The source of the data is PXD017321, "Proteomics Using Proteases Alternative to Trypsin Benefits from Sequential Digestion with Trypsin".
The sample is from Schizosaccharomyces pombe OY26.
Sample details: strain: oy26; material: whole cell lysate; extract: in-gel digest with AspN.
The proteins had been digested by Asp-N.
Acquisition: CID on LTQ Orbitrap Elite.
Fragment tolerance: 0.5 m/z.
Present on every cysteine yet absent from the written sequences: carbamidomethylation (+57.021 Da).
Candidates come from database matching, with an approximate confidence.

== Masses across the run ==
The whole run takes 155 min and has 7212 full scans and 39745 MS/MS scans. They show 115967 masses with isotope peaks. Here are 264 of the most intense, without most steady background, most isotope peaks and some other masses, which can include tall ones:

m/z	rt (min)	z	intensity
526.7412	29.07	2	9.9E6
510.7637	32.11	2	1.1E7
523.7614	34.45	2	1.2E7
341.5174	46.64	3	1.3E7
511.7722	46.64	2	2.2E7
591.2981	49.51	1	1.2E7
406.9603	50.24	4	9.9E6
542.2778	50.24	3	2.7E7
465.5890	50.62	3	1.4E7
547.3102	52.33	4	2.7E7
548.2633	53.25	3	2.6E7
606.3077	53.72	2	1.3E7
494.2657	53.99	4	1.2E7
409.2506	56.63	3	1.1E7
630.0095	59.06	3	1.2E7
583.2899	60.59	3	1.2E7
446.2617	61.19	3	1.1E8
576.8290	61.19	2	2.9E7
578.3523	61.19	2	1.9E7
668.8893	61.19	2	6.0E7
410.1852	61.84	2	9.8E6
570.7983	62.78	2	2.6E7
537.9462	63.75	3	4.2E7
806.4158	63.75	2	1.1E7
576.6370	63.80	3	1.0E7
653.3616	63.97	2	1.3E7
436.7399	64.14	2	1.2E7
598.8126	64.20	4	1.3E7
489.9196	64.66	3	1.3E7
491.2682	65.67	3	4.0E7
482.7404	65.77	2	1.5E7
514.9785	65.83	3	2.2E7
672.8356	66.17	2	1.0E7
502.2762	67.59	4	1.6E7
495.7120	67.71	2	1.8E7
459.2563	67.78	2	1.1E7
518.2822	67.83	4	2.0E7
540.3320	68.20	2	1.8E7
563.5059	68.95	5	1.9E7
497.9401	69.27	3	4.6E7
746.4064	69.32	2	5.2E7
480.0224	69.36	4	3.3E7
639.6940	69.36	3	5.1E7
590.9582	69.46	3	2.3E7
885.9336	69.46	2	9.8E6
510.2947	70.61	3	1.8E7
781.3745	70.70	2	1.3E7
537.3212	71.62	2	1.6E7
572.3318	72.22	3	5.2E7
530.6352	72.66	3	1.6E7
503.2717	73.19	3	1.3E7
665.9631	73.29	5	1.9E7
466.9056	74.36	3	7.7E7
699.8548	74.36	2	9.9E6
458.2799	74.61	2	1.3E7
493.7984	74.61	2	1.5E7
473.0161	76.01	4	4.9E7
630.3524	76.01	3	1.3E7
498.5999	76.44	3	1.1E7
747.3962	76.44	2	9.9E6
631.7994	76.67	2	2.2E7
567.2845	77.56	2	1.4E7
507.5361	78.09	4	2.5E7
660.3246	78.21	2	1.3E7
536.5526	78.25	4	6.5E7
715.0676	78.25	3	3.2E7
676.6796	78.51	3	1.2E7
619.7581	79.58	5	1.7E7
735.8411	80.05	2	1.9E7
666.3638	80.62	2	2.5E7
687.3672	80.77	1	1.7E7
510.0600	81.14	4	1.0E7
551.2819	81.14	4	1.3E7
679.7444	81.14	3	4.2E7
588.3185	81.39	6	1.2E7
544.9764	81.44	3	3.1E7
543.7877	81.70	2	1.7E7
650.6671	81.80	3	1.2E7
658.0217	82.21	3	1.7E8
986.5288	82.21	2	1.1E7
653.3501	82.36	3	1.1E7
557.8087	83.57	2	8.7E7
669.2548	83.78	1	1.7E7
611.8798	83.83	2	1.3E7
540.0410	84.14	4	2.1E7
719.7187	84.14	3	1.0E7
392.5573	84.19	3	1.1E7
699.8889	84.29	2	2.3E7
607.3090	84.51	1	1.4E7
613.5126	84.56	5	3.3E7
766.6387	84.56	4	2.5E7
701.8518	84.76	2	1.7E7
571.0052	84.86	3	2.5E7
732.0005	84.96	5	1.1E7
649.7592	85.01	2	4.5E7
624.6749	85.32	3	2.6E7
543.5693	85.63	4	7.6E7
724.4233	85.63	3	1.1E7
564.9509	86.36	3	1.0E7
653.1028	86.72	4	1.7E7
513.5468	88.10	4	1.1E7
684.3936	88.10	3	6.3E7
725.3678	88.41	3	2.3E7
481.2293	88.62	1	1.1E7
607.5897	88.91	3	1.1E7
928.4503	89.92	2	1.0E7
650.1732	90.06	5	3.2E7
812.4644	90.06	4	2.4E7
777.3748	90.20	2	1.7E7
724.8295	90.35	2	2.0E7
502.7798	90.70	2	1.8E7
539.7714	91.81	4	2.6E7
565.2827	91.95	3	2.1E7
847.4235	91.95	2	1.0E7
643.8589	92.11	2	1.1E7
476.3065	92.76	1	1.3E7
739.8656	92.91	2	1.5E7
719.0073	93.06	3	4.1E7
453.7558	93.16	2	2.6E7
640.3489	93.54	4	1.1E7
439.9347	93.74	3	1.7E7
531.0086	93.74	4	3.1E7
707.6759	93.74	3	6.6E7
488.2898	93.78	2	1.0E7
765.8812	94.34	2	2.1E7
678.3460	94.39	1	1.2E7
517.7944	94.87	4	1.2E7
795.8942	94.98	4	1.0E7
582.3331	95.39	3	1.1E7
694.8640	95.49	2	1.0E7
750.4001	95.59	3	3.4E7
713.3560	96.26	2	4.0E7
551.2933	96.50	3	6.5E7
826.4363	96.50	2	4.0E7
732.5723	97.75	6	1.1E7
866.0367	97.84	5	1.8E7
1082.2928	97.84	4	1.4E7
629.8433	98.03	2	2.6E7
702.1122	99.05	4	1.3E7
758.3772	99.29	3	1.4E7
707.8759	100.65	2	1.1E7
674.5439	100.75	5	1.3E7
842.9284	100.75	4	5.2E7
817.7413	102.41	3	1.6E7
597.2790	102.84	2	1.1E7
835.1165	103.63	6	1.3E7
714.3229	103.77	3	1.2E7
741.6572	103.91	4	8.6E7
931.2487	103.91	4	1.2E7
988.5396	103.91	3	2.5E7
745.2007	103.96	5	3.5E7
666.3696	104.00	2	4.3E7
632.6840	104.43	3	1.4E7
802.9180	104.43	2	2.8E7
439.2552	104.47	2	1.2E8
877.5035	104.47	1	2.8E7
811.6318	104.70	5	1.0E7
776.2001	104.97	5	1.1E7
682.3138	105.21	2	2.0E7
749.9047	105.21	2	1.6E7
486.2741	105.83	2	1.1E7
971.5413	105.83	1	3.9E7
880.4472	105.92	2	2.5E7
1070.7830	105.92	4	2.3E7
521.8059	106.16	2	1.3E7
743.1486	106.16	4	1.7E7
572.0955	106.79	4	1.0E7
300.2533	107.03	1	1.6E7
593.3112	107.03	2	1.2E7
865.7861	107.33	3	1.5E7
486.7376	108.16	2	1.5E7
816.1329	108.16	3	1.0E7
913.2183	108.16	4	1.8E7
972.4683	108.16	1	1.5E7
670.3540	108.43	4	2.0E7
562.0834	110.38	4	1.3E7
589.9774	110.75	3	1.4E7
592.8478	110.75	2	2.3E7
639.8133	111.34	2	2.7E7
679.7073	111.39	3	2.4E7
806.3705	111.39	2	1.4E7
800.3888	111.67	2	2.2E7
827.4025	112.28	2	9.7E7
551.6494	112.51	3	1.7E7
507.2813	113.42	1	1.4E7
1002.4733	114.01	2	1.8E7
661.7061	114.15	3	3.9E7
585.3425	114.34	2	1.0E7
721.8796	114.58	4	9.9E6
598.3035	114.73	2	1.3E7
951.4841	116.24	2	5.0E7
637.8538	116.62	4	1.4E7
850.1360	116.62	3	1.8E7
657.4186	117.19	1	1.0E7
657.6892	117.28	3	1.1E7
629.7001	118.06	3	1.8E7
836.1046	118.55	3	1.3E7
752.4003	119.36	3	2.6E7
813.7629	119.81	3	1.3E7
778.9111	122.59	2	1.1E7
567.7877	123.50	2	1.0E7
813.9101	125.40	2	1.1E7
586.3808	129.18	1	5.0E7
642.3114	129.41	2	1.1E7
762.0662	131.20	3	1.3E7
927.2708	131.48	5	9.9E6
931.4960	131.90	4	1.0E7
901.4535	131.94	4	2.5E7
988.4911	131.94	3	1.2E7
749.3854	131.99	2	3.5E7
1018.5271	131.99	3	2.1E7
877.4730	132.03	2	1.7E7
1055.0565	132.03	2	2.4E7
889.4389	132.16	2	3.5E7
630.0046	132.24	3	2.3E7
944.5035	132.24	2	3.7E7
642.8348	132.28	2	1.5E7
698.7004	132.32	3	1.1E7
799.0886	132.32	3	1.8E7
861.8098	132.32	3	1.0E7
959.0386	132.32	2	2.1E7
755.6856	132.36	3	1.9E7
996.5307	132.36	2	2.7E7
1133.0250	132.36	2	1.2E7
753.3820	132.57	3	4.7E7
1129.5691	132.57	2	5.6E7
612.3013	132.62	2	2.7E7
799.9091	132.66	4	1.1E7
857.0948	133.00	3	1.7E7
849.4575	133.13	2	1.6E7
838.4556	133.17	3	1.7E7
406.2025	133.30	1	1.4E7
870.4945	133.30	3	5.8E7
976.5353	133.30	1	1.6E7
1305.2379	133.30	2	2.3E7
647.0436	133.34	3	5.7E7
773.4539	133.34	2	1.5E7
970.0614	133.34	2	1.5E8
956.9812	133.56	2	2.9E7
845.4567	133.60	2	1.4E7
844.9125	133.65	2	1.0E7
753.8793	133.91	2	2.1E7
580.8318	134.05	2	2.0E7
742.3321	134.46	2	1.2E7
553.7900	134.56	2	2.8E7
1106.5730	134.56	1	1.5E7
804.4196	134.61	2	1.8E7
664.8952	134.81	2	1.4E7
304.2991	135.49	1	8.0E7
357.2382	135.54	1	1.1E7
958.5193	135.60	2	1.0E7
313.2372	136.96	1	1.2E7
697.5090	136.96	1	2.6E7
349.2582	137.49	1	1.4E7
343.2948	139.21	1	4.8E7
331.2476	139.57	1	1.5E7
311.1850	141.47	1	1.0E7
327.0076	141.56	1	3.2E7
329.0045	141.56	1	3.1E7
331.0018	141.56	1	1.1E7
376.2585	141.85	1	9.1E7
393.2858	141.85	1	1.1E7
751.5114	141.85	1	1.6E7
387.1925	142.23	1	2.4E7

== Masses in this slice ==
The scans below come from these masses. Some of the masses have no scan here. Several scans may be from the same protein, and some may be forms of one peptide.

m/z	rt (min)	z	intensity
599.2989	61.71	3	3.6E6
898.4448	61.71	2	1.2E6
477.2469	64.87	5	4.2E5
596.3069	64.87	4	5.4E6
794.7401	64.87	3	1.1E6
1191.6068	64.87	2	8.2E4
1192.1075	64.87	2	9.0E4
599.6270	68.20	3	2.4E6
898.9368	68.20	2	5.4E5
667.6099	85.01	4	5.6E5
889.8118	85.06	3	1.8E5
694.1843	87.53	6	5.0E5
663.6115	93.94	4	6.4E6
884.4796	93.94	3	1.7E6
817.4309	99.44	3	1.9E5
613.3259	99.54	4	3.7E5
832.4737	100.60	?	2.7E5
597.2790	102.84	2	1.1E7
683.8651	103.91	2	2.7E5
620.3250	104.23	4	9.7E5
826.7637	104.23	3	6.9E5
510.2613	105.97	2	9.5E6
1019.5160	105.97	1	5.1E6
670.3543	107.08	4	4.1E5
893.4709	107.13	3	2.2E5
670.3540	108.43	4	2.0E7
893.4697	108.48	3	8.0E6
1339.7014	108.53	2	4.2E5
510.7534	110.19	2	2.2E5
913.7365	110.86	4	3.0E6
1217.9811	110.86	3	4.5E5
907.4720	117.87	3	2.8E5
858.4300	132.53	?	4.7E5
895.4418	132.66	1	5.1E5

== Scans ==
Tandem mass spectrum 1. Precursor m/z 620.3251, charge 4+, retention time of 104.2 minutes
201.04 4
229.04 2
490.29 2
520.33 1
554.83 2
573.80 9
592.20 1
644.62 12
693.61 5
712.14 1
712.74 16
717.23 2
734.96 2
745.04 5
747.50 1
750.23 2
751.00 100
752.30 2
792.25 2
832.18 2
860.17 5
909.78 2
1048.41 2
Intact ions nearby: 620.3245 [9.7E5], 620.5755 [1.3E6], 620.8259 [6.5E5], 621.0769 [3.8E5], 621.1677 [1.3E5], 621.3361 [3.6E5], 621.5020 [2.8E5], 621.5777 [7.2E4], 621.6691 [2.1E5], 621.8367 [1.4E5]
Matched peaks: 490.29 y8^2, 644.62 y18^3, 693.61 y19^3, 712.74 y20^3, 750.23 b15^2, 860.17 y16^2
Best match: DIDGFLVGGASLKPEFHNIVNVH [90%]
Source protein: Triosephosphate isomerase (tpi1, P07669)

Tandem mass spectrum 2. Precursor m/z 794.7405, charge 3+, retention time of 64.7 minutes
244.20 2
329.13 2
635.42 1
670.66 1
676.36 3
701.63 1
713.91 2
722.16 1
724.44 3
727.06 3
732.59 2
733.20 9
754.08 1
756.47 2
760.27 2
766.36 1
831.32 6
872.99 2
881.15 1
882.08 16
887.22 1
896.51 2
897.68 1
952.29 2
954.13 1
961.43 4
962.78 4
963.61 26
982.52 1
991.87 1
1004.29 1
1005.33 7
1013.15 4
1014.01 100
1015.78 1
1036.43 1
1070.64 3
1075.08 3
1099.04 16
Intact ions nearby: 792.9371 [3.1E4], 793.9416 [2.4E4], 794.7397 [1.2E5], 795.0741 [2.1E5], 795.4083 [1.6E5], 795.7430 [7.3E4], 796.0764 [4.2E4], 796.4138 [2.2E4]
Matched peaks: 329.13 a4, 676.36 y17^3, 713.91 y18^3, 724.44 y6, 733.20 y19^3, 756.47 y20^3, 831.32 y14^2, 1014.01 y17^2, 1099.04 y19^2
Best match: DAGITYTLTGHSERRTIFKES [90%]
Source protein: Triosephosphate isomerase (tpi1, P07669)

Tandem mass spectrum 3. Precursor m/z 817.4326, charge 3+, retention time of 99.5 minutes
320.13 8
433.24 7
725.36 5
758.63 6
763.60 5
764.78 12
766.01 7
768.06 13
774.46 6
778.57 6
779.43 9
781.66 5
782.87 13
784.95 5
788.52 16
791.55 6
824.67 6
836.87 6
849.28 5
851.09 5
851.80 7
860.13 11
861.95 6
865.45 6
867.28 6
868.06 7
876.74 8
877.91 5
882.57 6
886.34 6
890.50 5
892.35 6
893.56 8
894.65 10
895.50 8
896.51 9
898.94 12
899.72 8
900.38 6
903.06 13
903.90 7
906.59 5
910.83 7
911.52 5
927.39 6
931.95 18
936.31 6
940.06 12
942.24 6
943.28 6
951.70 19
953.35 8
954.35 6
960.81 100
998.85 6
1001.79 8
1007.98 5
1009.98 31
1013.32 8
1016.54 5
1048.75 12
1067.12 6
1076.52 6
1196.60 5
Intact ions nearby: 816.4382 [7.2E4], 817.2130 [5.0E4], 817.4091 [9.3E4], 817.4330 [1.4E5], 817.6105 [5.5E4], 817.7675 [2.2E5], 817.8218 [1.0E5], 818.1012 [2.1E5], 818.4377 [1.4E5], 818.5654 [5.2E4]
Matched peaks: 320.13 b3, 433.24 b4, 778.57 b15^2, 779.43 y22^3, 781.66 y7, 903.06 y16^2, 931.95 y17^2, 1009.98 y19^2
Best match: DGFLVGGASLKPEFHNIVNVHSL [90%]
Source protein: Triosephosphate isomerase (tpi1, P07669)

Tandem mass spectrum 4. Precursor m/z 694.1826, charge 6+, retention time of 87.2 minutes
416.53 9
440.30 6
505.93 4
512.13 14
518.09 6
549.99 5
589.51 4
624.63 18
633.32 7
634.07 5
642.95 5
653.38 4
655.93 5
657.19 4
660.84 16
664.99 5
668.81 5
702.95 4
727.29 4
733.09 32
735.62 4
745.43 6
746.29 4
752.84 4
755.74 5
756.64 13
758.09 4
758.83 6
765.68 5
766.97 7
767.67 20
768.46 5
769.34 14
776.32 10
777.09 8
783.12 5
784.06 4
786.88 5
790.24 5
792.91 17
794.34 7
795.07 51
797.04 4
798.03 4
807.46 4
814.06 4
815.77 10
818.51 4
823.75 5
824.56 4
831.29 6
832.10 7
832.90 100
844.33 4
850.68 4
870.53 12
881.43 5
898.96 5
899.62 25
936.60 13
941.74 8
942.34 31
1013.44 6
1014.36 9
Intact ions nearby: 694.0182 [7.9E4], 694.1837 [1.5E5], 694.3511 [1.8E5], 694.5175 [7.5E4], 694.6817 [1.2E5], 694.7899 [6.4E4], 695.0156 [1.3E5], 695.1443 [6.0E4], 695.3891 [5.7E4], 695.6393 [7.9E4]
Matched peaks: 733.09 y19^3 or b14^2, 756.64 y20^3, 795.07 y21^3, 832.90 y22^3, 870.53 y23^3, 936.60 b9
Best match: DKKN[Deamidated]GAYTGENSAQSLIDAGITYTLTGHSERRTIFKES [20%] / DKKNGAYTGENSAQSLIDAGITYTLTGHSERR[Deamidated]TIFKES [10%] / DKKNGAYTGENSAQSLIDAGITYTLTGHSERRTIFKES picked at isotope +1 [10%] / DKKNGAYTGENSAQ[Deamidated]SLIDAGITYTLTGHSERRTIFKES [5%] / something else [55%]
Source protein: Triosephosphate isomerase (tpi1, P07669), if the peptide is right

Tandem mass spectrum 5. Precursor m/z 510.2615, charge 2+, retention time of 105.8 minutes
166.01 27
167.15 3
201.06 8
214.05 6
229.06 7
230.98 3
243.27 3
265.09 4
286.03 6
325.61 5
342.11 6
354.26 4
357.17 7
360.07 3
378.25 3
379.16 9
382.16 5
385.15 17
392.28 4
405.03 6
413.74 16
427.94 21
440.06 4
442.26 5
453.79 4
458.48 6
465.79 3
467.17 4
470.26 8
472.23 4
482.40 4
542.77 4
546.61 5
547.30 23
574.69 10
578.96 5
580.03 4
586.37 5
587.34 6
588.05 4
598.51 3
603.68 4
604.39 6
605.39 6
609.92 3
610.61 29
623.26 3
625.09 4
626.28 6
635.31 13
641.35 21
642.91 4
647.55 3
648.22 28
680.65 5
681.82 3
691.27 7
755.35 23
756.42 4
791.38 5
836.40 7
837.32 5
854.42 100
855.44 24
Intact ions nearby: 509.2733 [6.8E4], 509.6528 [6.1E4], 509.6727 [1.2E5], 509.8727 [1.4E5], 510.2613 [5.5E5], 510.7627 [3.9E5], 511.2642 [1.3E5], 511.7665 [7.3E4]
Matched peaks: 166.01 y1, 201.06 a2, 229.06 b2, 265.09 y2, 286.03 b3, 357.17 a4, 379.16 y3, 385.15 b4, 442.26 b5, 623.26 b7-H2O, 635.31 y6, 641.35 b7, 755.35 b8, 756.42 b8 13C, 791.38 y8, 836.40 b9-H2O, 854.42 b9, 855.44 b9 13C
Best match: DIGVGAQNVF [99%]
Source protein: Triosephosphate isomerase (tpi1, P07669)

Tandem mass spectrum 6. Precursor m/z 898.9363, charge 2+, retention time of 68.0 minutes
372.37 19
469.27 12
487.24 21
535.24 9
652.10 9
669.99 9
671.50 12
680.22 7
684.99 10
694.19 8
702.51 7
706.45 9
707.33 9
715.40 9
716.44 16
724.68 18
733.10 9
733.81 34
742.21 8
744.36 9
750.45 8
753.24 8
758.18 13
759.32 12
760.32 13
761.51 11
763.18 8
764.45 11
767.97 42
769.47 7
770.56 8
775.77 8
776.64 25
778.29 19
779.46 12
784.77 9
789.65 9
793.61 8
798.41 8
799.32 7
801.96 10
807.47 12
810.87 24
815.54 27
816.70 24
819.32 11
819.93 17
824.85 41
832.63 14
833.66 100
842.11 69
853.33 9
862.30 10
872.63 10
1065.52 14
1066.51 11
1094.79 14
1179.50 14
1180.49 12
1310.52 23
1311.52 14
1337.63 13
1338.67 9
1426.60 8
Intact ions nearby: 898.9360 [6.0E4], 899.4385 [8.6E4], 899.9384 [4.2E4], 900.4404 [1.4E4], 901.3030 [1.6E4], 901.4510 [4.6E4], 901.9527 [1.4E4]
Matched peaks: 469.27 b4-H2O, 487.24 b4, 715.40 y7-NH3, 733.81 b14^2, 750.45 a7, 760.32 b7-H2O, 767.97 b15-H2O^2, 778.29 b7, 779.46 b7 13C, 833.66 b16^2, 862.30 b8-NH3, 1065.52 b10, 1066.51 b10 13C, 1179.50 b11, 1180.49 b11 13C, 1310.52 y13, 1311.52 y13 13C, 1337.63 b13, 1338.67 b13 13C
Best match: DKKN[Deamidated]GAYTGENSAQSLI [95%]
Source protein: Triosephosphate isomerase (tpi1, P07669)

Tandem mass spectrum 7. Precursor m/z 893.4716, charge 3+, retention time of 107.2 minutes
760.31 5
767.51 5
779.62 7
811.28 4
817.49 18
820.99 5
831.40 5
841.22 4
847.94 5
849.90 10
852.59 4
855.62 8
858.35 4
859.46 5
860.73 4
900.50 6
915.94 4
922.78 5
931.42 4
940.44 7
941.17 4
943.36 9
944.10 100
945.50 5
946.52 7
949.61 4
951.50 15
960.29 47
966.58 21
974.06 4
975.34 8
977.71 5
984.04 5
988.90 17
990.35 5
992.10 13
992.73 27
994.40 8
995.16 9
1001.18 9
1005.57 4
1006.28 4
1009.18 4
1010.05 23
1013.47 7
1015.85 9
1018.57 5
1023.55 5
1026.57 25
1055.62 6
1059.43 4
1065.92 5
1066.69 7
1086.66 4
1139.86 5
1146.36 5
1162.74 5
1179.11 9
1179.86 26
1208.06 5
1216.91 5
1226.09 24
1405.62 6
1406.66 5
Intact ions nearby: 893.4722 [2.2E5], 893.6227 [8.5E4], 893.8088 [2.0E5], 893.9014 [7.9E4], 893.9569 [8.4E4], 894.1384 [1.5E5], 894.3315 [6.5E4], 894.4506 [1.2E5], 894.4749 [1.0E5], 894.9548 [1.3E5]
Matched peaks: 767.51 y13^2, 817.49 b8, 849.90 b24^3, 945.50 b10, 951.50 y18-NH3^2 or y18-H2O^2, 960.29 y18^2, 1179.86 y10, 1226.09 y23^2, 1405.62 y12, 1406.66 y12 13C
Best match: DIDGFLVGGASLKPEFHNIVNVHSL [99%]
Source protein: Triosephosphate isomerase (tpi1, P07669)

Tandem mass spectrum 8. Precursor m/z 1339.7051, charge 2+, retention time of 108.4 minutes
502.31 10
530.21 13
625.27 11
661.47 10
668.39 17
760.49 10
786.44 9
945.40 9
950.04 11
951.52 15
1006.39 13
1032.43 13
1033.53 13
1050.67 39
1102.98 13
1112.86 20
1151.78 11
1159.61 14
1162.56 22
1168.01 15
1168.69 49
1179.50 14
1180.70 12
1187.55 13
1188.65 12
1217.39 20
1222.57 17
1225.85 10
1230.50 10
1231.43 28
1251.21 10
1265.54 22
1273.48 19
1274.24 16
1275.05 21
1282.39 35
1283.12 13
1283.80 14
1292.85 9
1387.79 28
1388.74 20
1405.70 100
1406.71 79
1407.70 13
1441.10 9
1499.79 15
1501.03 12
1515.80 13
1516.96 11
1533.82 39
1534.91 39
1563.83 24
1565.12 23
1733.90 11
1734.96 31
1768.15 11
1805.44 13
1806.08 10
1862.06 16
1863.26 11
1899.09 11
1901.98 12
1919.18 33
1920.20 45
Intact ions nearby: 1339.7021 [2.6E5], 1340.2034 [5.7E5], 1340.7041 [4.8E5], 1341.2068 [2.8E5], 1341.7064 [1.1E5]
The same neutral mass as scan 7, in a different charge state. Recurring here: scan 7's b10, y10, y12 and y23^2.
Matched peaks: 530.21 b5-H2O, 661.47 b6, 668.39 y6, 760.49 b7, 945.40 b10, 1032.43 b11 or y9, 1162.56 y10-NH3, 1179.50 y10, 1180.70 y10 13C, 1225.85 y23^2, 1282.39 y24^2, 1405.70 y12, 1406.71 y12 13C, 1499.79 b15, 1515.80 y13-H2O, 1516.96 y13-H2O 13C, 1533.82 y13, 1534.91 y13 13C, 1733.90 y15, 1862.06 y17, 1901.98 y18-NH3, 1919.18 y18, 1920.20 y18 13C
Best match: DIDGFLVGGASLKPEFHNIVNVHSL [99%]
Source protein: Triosephosphate isomerase (tpi1, P07669)

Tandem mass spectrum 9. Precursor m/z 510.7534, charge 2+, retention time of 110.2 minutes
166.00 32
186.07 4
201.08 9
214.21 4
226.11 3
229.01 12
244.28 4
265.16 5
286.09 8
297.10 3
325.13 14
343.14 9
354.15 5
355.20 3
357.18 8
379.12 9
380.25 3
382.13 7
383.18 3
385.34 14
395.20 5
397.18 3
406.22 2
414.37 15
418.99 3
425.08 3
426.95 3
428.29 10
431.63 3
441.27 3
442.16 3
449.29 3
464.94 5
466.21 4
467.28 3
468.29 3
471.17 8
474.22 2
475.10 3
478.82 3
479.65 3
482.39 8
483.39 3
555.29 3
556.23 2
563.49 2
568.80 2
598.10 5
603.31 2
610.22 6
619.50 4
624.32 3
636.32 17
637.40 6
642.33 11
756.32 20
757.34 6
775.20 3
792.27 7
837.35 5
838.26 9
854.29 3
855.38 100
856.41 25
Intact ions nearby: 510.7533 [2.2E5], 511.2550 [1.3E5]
Against scan 5, this peptide measures about 0.98 Da heavier. The peaks in common include that scan's b2, b3, b4, b5, y1, y2 and y3.
Matched peaks: 166.00 y1, 201.08 a2, 229.01 b2, 265.16 y2, 286.09 b3, 357.18 a4, 379.12 y3, 380.25 y3 13C, 385.34 b4, 442.16 b5, 624.32 b7-H2O, 636.32 y6, 637.40 y6 13C, 642.33 b7, 756.32 b8, 757.34 b8 13C, 792.27 y8, 837.35 b9-H2O, 838.26 b9-NH3, 855.38 b9, 856.41 b9 13C
Best match: DIGVGAQ[Deamidated]NVF [95%]
Source protein: Triosephosphate isomerase (tpi1, P07669)

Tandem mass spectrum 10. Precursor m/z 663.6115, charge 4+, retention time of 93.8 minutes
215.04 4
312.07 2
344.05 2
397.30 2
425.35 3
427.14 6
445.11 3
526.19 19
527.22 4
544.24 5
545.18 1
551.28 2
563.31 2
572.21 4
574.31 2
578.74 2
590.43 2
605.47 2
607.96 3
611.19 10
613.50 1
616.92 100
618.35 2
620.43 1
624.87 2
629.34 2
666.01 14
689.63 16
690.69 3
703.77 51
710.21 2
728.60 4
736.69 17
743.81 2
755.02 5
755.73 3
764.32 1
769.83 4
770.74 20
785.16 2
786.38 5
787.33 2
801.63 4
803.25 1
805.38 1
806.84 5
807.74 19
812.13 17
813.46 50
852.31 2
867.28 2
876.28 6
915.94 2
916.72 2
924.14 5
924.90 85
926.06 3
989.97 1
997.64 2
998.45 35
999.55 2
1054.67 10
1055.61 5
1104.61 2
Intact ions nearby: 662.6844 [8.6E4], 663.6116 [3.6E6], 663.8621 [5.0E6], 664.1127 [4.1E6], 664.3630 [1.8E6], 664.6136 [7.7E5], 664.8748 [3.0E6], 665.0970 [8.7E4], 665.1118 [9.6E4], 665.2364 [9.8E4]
Matched peaks: 215.04 b2, 427.14 b4-H2O, 445.11 b4, 526.19 b5-H2O, 527.22 b5-H2O 13C, 544.24 b5, 545.18 b5 13C, 607.96 y10^2, 616.92 y15^3, 666.01 y16^3, 689.63 y11^2, 703.77 y17^3, 736.69 y18^3, 755.02 y12^2, 812.13 y13^2, 813.46 y20^3, 876.28 y14^2, 924.90 y15^2, 998.45 y16^2, 1054.67 y17^2
Best match: DVETVIFPQNMYLITTRQQVKK [99%]
Source protein: Triosephosphate isomerase (tpi1, P07669)

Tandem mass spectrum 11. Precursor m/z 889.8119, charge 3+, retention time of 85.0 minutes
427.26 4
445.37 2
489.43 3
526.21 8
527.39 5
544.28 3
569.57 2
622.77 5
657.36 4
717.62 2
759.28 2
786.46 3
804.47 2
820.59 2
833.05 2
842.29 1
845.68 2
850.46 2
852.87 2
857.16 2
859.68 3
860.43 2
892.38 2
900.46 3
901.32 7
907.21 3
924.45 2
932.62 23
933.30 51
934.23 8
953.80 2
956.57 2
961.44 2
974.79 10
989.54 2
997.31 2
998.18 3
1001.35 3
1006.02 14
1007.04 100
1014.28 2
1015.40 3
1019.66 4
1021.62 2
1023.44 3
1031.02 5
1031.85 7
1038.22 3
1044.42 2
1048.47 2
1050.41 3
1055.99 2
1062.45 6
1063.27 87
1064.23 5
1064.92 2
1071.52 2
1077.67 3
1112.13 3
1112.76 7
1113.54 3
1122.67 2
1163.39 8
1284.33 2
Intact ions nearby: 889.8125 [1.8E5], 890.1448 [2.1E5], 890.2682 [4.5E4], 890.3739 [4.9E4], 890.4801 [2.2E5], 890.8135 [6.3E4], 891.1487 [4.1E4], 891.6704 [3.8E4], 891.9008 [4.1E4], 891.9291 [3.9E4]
Matched peaks: 427.26 b4-H2O, 526.21 b5-H2O, 544.28 b5, 657.36 b6, 932.62 y15^2 or b16-H2O^2, 1006.02 y16^2, 1019.66 b17^2, 1112.13 y18^2
Best match: DVETVIFPQNM[Oxidation]YLITTRQQVKK [90%]
Source protein: Triosephosphate isomerase (tpi1, P07669)

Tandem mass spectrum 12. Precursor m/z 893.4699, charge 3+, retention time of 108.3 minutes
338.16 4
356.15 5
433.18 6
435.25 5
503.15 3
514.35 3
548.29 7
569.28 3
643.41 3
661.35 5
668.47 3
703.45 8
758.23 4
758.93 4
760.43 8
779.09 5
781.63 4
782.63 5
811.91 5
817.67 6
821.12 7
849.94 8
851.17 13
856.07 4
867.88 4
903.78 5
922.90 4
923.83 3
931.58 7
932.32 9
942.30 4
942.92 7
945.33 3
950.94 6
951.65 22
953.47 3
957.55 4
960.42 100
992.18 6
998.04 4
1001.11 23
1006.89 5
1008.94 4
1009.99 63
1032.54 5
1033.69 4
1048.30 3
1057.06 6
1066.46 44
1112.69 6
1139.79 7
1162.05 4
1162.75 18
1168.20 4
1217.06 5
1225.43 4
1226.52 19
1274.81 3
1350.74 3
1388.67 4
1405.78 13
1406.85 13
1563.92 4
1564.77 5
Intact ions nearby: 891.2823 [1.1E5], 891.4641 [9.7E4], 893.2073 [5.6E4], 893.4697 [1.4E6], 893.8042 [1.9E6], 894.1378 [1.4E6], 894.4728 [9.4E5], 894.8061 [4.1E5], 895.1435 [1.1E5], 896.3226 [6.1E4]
Same precursor as scan 7. The peaks in common include scan 7's b24^3, y12 and y18^2.
Matched peaks: 338.16 y3-H2O, 356.15 y3, 548.29 b5, 569.28 y5, 643.41 b6-H2O, 661.35 b6, 668.47 y6, 703.45 y12^2, 760.43 b7, 781.63 y7, 849.94 b24^3, 931.58 y17^2, 960.42 y18^2, 1009.99 y19^2, 1066.46 y20^2, 1112.69 b21^2, 1139.79 y21^2, 1162.05 b22^2, 1168.20 y22^2, 1405.78 y12, 1406.85 y12 13C
Best match: DIDGFLVGGASLKPEFHNIVNVHSL [99%]
Source protein: Triosephosphate isomerase (tpi1, P07669)

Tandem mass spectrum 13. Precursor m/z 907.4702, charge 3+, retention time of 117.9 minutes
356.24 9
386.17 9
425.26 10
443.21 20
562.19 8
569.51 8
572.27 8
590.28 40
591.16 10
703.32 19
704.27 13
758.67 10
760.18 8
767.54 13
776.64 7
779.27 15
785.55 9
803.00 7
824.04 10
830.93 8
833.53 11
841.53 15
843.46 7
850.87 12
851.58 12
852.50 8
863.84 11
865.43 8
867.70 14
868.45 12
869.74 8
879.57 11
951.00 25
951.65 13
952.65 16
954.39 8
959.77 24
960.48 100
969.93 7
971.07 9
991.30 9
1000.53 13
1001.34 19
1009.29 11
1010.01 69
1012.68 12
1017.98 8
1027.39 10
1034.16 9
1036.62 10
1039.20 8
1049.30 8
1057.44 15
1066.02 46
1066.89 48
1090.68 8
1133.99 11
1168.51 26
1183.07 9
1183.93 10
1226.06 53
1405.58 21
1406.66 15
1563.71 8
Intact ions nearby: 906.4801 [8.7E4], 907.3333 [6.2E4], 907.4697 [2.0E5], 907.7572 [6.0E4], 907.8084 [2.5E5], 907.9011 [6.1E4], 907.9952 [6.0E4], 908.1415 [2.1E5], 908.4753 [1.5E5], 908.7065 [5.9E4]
Against scan 7, this peptide measures about 42.00 Da heavier. Recurring here: scan 7's y12, y13^2, y18^2 and y23^2.
Matched peaks: 356.24 y3, 386.17 b3, 425.26 b4-H2O, 443.21 b4, 562.19 a5, 569.51 y5, 572.27 b5-H2O, 590.28 b5, 591.16 b5 13C, 703.32 b6 or y12^2, 760.18 y21^3, 767.54 y13^2, 779.27 y22^3, 824.04 y14^2, 841.53 b8-H2O, 867.70 y15^2, 960.48 y18^2, 1010.01 y19^2, 1017.98 b19-H2O^2, 1027.39 b19^2, 1066.02 y20^2, 1133.99 b21^2, 1168.51 y22^2, 1183.07 b22^2, 1226.06 y23^2, 1405.58 y12, 1406.66 y12 13C
Best match: [Acetyl]-DIDGFLVGGASLKPEFHNIVNVHSL [85%] / something else [15%]
Source protein: Triosephosphate isomerase (tpi1, P07669)

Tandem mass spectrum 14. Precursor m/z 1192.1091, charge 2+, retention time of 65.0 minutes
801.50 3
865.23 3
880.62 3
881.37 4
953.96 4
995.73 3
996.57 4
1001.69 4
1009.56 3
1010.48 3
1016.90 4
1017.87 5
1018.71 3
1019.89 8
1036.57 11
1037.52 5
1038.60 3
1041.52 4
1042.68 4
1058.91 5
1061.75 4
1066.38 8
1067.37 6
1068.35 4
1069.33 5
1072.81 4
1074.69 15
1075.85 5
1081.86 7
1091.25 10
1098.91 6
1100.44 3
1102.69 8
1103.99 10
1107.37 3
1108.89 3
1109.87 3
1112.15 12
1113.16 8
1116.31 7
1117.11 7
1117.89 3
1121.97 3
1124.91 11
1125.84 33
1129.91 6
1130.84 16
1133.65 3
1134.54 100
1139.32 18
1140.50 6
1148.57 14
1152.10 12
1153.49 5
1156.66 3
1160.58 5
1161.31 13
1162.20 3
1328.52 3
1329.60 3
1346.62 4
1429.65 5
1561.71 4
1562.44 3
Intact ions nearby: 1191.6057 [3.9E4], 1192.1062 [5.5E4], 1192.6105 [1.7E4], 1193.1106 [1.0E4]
Matched peaks: 1036.57 y8, 1037.52 y8 13C, 1074.69 b19^2, 1134.54 y20^2, 1139.32 b20^2, 1148.57 y9-NH3, 1328.52 b13-H2O, 1329.60 b13-H2O 13C, 1346.62 b13
Best match: DAGITYTLTGHSERRTIFKES picked at isotope +1 [90%]
Source protein: Triosephosphate isomerase (tpi1, P07669)

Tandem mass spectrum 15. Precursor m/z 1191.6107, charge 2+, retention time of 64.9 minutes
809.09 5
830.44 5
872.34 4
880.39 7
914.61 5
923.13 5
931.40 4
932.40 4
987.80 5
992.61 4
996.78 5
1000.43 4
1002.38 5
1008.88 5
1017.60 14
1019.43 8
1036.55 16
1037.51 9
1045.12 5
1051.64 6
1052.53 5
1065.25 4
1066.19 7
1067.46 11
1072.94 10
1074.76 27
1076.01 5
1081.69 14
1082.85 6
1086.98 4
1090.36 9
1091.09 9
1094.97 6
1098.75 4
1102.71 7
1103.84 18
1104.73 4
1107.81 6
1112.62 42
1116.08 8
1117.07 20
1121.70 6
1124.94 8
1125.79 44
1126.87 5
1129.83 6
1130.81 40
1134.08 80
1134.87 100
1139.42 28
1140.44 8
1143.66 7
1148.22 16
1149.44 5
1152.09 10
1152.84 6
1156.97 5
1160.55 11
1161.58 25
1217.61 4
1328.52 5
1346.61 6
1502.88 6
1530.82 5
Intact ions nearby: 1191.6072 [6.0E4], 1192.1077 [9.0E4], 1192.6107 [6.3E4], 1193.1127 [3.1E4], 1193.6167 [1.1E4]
Matched peaks: 880.39 y7, 1036.55 y8, 1037.51 y8 13C, 1074.76 b19^2, 1112.62 b11-H2O, 1134.08 y20^2, 1217.61 b12, 1328.52 b13-H2O, 1346.61 b13, 1502.88 b14, 1530.82 y13-NH3
Best match: DAGITYTLTGHSERRTIFKES [90%]
Source protein: Triosephosphate isomerase (tpi1, P07669)

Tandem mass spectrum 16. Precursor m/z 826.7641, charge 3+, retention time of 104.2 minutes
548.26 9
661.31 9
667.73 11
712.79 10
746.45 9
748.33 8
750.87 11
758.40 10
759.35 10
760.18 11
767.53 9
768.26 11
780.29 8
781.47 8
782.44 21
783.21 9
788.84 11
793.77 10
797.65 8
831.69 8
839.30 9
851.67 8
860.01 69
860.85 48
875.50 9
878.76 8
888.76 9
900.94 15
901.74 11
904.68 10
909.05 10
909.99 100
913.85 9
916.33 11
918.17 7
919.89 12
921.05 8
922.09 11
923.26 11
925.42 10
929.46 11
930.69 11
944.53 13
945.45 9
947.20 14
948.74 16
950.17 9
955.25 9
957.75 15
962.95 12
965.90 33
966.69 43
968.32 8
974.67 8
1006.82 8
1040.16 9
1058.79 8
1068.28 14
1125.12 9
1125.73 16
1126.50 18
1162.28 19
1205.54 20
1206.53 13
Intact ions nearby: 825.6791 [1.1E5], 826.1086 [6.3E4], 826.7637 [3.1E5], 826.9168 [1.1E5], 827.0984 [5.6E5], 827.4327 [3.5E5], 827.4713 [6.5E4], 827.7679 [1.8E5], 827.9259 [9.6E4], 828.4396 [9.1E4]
Against scan 12, this peptide measures about 200.12 Da lighter. Shared peaks include scan 12's b5, b6 and b22^2. Moved by the same mass, divided by the ion's charge: that scan's y12 to 1205.54 (y10 here), y17^2 to 831.69 (y15^2 here), y18^2 to 860.01 (y16^2 here), y20^2 to 965.90 (y18^2 here), y22^2 to 1068.28 (y20^2 here).
Matched peaks: 548.26 b5, 661.31 b6, 767.53 y13^2, 831.69 y15^2, 860.01 y16^2, 965.90 y18^2, 1068.28 y20^2, 1125.73 y21^2, 1162.28 b22^2, 1205.54 y10, 1206.53 y10 13C
Best match: DIDGFLVGGASLKPEFHNIVNVH [99%]
Source protein: Triosephosphate isomerase (tpi1, P07669)

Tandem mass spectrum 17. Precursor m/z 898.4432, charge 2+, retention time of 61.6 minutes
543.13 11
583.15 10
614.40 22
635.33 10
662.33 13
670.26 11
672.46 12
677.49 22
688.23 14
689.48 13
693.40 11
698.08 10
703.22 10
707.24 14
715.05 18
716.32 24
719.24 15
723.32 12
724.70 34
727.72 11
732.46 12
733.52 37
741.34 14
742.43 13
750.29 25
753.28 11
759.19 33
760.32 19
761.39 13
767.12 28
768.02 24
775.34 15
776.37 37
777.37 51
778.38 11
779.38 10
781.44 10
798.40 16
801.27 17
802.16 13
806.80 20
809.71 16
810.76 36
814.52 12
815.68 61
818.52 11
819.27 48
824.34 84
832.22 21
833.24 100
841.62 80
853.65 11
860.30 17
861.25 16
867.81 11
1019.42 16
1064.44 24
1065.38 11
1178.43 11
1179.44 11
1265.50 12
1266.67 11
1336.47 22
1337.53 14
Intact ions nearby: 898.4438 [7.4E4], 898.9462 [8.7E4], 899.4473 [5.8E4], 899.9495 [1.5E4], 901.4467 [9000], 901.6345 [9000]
Matched peaks: 543.13 b5, 614.40 b6, 732.46 y7, 776.37 b15^2, 777.37 b7, 778.38 b7 13C, 860.30 b8-H2O, 1019.42 y10, 1064.44 b10, 1065.38 b10 13C, 1178.43 b11, 1265.50 b12, 1266.67 b12 13C, 1336.47 b13, 1337.53 b13 13C
Best match: DKKNGAYTGENSAQSLI [99%]
Source protein: Triosephosphate isomerase (tpi1, P07669)

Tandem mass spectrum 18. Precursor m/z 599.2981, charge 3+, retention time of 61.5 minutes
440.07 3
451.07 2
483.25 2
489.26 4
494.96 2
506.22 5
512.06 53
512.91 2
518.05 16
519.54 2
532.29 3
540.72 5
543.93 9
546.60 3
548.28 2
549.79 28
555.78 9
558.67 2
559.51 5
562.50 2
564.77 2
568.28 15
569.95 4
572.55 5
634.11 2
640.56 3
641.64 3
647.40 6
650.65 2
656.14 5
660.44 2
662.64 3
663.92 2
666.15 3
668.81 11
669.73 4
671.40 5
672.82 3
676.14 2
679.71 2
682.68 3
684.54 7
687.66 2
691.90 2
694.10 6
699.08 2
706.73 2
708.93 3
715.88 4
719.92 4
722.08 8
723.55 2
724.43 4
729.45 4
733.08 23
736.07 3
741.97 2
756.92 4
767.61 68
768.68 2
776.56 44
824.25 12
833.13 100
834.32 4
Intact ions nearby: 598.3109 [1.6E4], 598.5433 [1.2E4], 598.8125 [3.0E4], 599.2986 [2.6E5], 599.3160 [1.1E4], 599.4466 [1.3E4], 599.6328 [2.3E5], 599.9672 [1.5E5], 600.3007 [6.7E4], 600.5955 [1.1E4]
Matched peaks: 518.05 b15^3, 555.78 b16^3, 668.81 b13^2, 733.08 b14^2, 767.61 b15-H2O^2, 776.56 b15^2, 824.25 b16-H2O^2 or b16-NH3^2, 833.13 b16^2
Best match: DKKNGAYTGENSAQSLI [80%] / something else [20%]
Source protein: Triosephosphate isomerase (tpi1, P07669), if the peptide is right

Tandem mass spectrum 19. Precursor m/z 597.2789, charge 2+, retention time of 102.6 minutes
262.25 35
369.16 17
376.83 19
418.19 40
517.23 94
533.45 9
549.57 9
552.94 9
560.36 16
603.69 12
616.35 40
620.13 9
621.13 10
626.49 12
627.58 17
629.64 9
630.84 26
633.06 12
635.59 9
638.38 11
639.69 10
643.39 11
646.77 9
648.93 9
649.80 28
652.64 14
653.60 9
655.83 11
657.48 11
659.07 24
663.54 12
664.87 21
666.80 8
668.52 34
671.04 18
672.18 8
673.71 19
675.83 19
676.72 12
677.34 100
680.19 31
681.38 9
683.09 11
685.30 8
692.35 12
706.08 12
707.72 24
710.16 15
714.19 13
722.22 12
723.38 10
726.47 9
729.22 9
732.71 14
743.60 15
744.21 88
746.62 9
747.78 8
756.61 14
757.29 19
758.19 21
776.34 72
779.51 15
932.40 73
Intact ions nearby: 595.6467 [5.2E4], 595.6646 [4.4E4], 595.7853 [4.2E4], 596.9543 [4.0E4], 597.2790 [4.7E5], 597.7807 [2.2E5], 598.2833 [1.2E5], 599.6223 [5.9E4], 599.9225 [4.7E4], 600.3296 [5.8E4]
Matched peaks: no ion series assigned
Best match: not identified

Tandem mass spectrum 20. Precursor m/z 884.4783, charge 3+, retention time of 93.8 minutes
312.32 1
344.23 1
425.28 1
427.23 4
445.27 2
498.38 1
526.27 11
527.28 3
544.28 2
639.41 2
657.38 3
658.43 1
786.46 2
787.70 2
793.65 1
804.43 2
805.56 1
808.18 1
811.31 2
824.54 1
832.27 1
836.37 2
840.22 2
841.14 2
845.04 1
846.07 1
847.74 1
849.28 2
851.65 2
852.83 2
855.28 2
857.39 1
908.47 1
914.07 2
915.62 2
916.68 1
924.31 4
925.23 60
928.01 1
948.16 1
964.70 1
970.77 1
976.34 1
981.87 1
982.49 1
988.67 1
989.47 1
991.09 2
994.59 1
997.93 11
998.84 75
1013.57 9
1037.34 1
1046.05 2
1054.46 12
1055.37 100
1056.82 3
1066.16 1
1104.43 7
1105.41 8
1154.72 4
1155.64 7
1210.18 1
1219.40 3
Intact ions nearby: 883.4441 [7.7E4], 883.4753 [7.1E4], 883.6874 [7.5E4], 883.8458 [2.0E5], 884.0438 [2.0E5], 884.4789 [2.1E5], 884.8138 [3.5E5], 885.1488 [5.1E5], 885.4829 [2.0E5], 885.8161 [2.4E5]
Relative to scan 11, this peptide measures about 16.00 Da lighter. The peaks in common include that scan's b5 and b6. Shifted by that mass, divided by the ion's charge: scan 11's y16^2 to 997.93, y18^2 to 1104.43.
Matched peaks: 427.23 b4-H2O, 526.27 b5-H2O, 527.28 b5-H2O 13C, 544.28 b5, 657.38 b6, 658.43 b6 13C, 997.93 y16^2, 1054.46 y17^2, 1104.43 y18^2, 1154.72 y19^2, 1219.40 y20^2
Best match: DVETVIFPQNMYLITTRQQVKK [90%]
Source protein: Triosephosphate isomerase (tpi1, P07669)

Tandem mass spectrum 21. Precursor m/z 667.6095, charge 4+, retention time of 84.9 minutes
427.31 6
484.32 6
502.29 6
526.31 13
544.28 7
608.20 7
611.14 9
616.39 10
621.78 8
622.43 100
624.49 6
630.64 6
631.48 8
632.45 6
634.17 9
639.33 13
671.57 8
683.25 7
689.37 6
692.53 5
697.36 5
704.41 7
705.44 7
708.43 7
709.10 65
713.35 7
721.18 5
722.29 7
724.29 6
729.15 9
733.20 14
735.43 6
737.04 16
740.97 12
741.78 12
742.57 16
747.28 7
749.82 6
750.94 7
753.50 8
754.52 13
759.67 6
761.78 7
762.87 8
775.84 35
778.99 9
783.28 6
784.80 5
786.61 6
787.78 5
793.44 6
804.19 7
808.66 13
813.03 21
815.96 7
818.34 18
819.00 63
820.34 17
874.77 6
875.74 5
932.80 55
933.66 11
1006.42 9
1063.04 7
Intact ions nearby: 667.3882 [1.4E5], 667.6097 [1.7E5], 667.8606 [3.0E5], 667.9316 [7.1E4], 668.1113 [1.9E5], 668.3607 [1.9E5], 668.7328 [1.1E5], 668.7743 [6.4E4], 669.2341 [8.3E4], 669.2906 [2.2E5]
Against scan 10, this peptide measures about 15.99 Da heavier. Shared peaks include that scan's b5 and y11^2. Moved by the same mass, divided by the ion's charge: scan 10's y13^2 to 820.34, y15^2 to 932.80, y15^3 to 622.43, y16^2 to 1006.42, y17^3 to 709.10.
Matched peaks: 502.29 y4, 526.31 b5-H2O, 544.28 b5, 622.43 y15^3, 639.33 b6-H2O, 689.37 y11^2, 709.10 y17^3, 741.78 y18^3, 775.84 y19^3, 786.61 y6, 820.34 y13^2, 932.80 y15^2, 1006.42 y16^2
Best match: DVETVIFPQNM[Oxidation]YLITTRQQVKK [99%]
Source protein: Triosephosphate isomerase (tpi1, P07669)

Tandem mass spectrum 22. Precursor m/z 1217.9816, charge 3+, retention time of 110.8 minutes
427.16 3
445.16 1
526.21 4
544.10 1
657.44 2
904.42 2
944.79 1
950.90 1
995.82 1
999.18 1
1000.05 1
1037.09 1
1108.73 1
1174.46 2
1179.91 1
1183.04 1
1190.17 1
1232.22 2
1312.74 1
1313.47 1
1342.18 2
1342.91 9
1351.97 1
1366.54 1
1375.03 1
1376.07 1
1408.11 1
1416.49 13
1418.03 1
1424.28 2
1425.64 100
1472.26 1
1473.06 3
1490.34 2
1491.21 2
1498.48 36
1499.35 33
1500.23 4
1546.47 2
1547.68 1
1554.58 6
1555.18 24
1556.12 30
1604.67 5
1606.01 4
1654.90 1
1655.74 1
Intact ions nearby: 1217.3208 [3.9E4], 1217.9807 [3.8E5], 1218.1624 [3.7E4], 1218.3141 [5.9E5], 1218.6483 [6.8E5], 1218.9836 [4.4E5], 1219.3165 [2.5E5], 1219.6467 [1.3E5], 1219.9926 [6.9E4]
Against scan 20, the neutral mass is about 1000.51 Da heavier. Shifted by that mass, divided by the ion's charge: that scan's y16^2 to 1498.48 (y26^2 here), y17^2 to 1555.18 (y27^2 here), y18^2 to 1604.67 (y28^2 here).
Matched peaks: 427.16 b4-H2O, 526.21 b5-H2O, 1498.48 y26^2, 1555.18 y27^2, 1604.67 y28^2
Best match: DVETVIFPQNMYLITTRQQVKKDIGVGAQNVF [90%]
Source protein: Triosephosphate isomerase (tpi1, P07669)

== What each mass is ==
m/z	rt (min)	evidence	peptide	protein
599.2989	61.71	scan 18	DKKNGAYTGENSAQSLI (uncertain)	tpi1, if the peptide is right
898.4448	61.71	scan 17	DKKNGAYTGENSAQSLI	tpi1
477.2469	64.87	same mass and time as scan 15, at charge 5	DAGITYTLTGHSERRTIFKES	tpi1
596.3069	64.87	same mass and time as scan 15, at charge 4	DAGITYTLTGHSERRTIFKES	tpi1
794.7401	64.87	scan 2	DAGITYTLTGHSERRTIFKES	tpi1
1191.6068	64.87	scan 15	DAGITYTLTGHSERRTIFKES	tpi1
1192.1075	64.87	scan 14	DAGITYTLTGHSERRTIFKES picked at isotope +1	tpi1
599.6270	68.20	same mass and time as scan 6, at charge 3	DKKN[Deamidated]GAYTGENSAQSLI	tpi1
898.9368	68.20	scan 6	DKKN[Deamidated]GAYTGENSAQSLI	tpi1
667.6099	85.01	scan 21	DVETVIFPQNM[Oxidation]YLITTRQQVKK	tpi1
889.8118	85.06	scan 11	DVETVIFPQNM[Oxidation]YLITTRQQVKK	tpi1
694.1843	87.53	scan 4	DKKN[Deamidated]GAYTGENSAQSLIDAGITYTLTGHSERRTIFKES (only a guess)	tpi1, if the peptide is right
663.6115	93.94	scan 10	DVETVIFPQNMYLITTRQQVKK	tpi1
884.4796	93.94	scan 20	DVETVIFPQNMYLITTRQQVKK	tpi1
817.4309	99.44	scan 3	DGFLVGGASLKPEFHNIVNVHSL	tpi1
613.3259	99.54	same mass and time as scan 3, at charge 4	DGFLVGGASLKPEFHNIVNVHSL	tpi1
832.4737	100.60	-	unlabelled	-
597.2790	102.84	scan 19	unlabelled	-
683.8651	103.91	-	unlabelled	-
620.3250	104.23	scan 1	DIDGFLVGGASLKPEFHNIVNVH	tpi1
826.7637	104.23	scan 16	DIDGFLVGGASLKPEFHNIVNVH	tpi1
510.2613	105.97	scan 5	DIGVGAQNVF	tpi1
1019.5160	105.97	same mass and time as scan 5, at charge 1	DIGVGAQNVF	tpi1
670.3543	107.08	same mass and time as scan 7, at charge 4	DIDGFLVGGASLKPEFHNIVNVHSL	tpi1
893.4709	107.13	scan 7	DIDGFLVGGASLKPEFHNIVNVHSL	tpi1
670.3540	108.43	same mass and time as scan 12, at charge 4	DIDGFLVGGASLKPEFHNIVNVHSL	tpi1
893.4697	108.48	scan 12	DIDGFLVGGASLKPEFHNIVNVHSL	tpi1
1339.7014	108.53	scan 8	DIDGFLVGGASLKPEFHNIVNVHSL	tpi1
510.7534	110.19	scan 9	DIGVGAQ[Deamidated]NVF	tpi1
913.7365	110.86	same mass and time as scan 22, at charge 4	DVETVIFPQNMYLITTRQQVKKDIGVGAQNVF	tpi1
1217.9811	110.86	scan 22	DVETVIFPQNMYLITTRQQVKKDIGVGAQNVF	tpi1
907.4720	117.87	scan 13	[Acetyl]-DIDGFLVGGASLKPEFHNIVNVHSL	tpi1
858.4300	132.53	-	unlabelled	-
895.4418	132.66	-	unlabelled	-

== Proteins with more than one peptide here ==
- Scans 1, 2, 3, 5, 6, 7, 8, 9, 10, 11, 12, 13, 14, 15, 16, 17, 20, 21 and 22: 8 peptides of Triosephosphate isomerase (tpi1, P07669). These scans cover residues 36-105 and 225-249 of its 249 residues. Scans 4 and 18 may belong here too.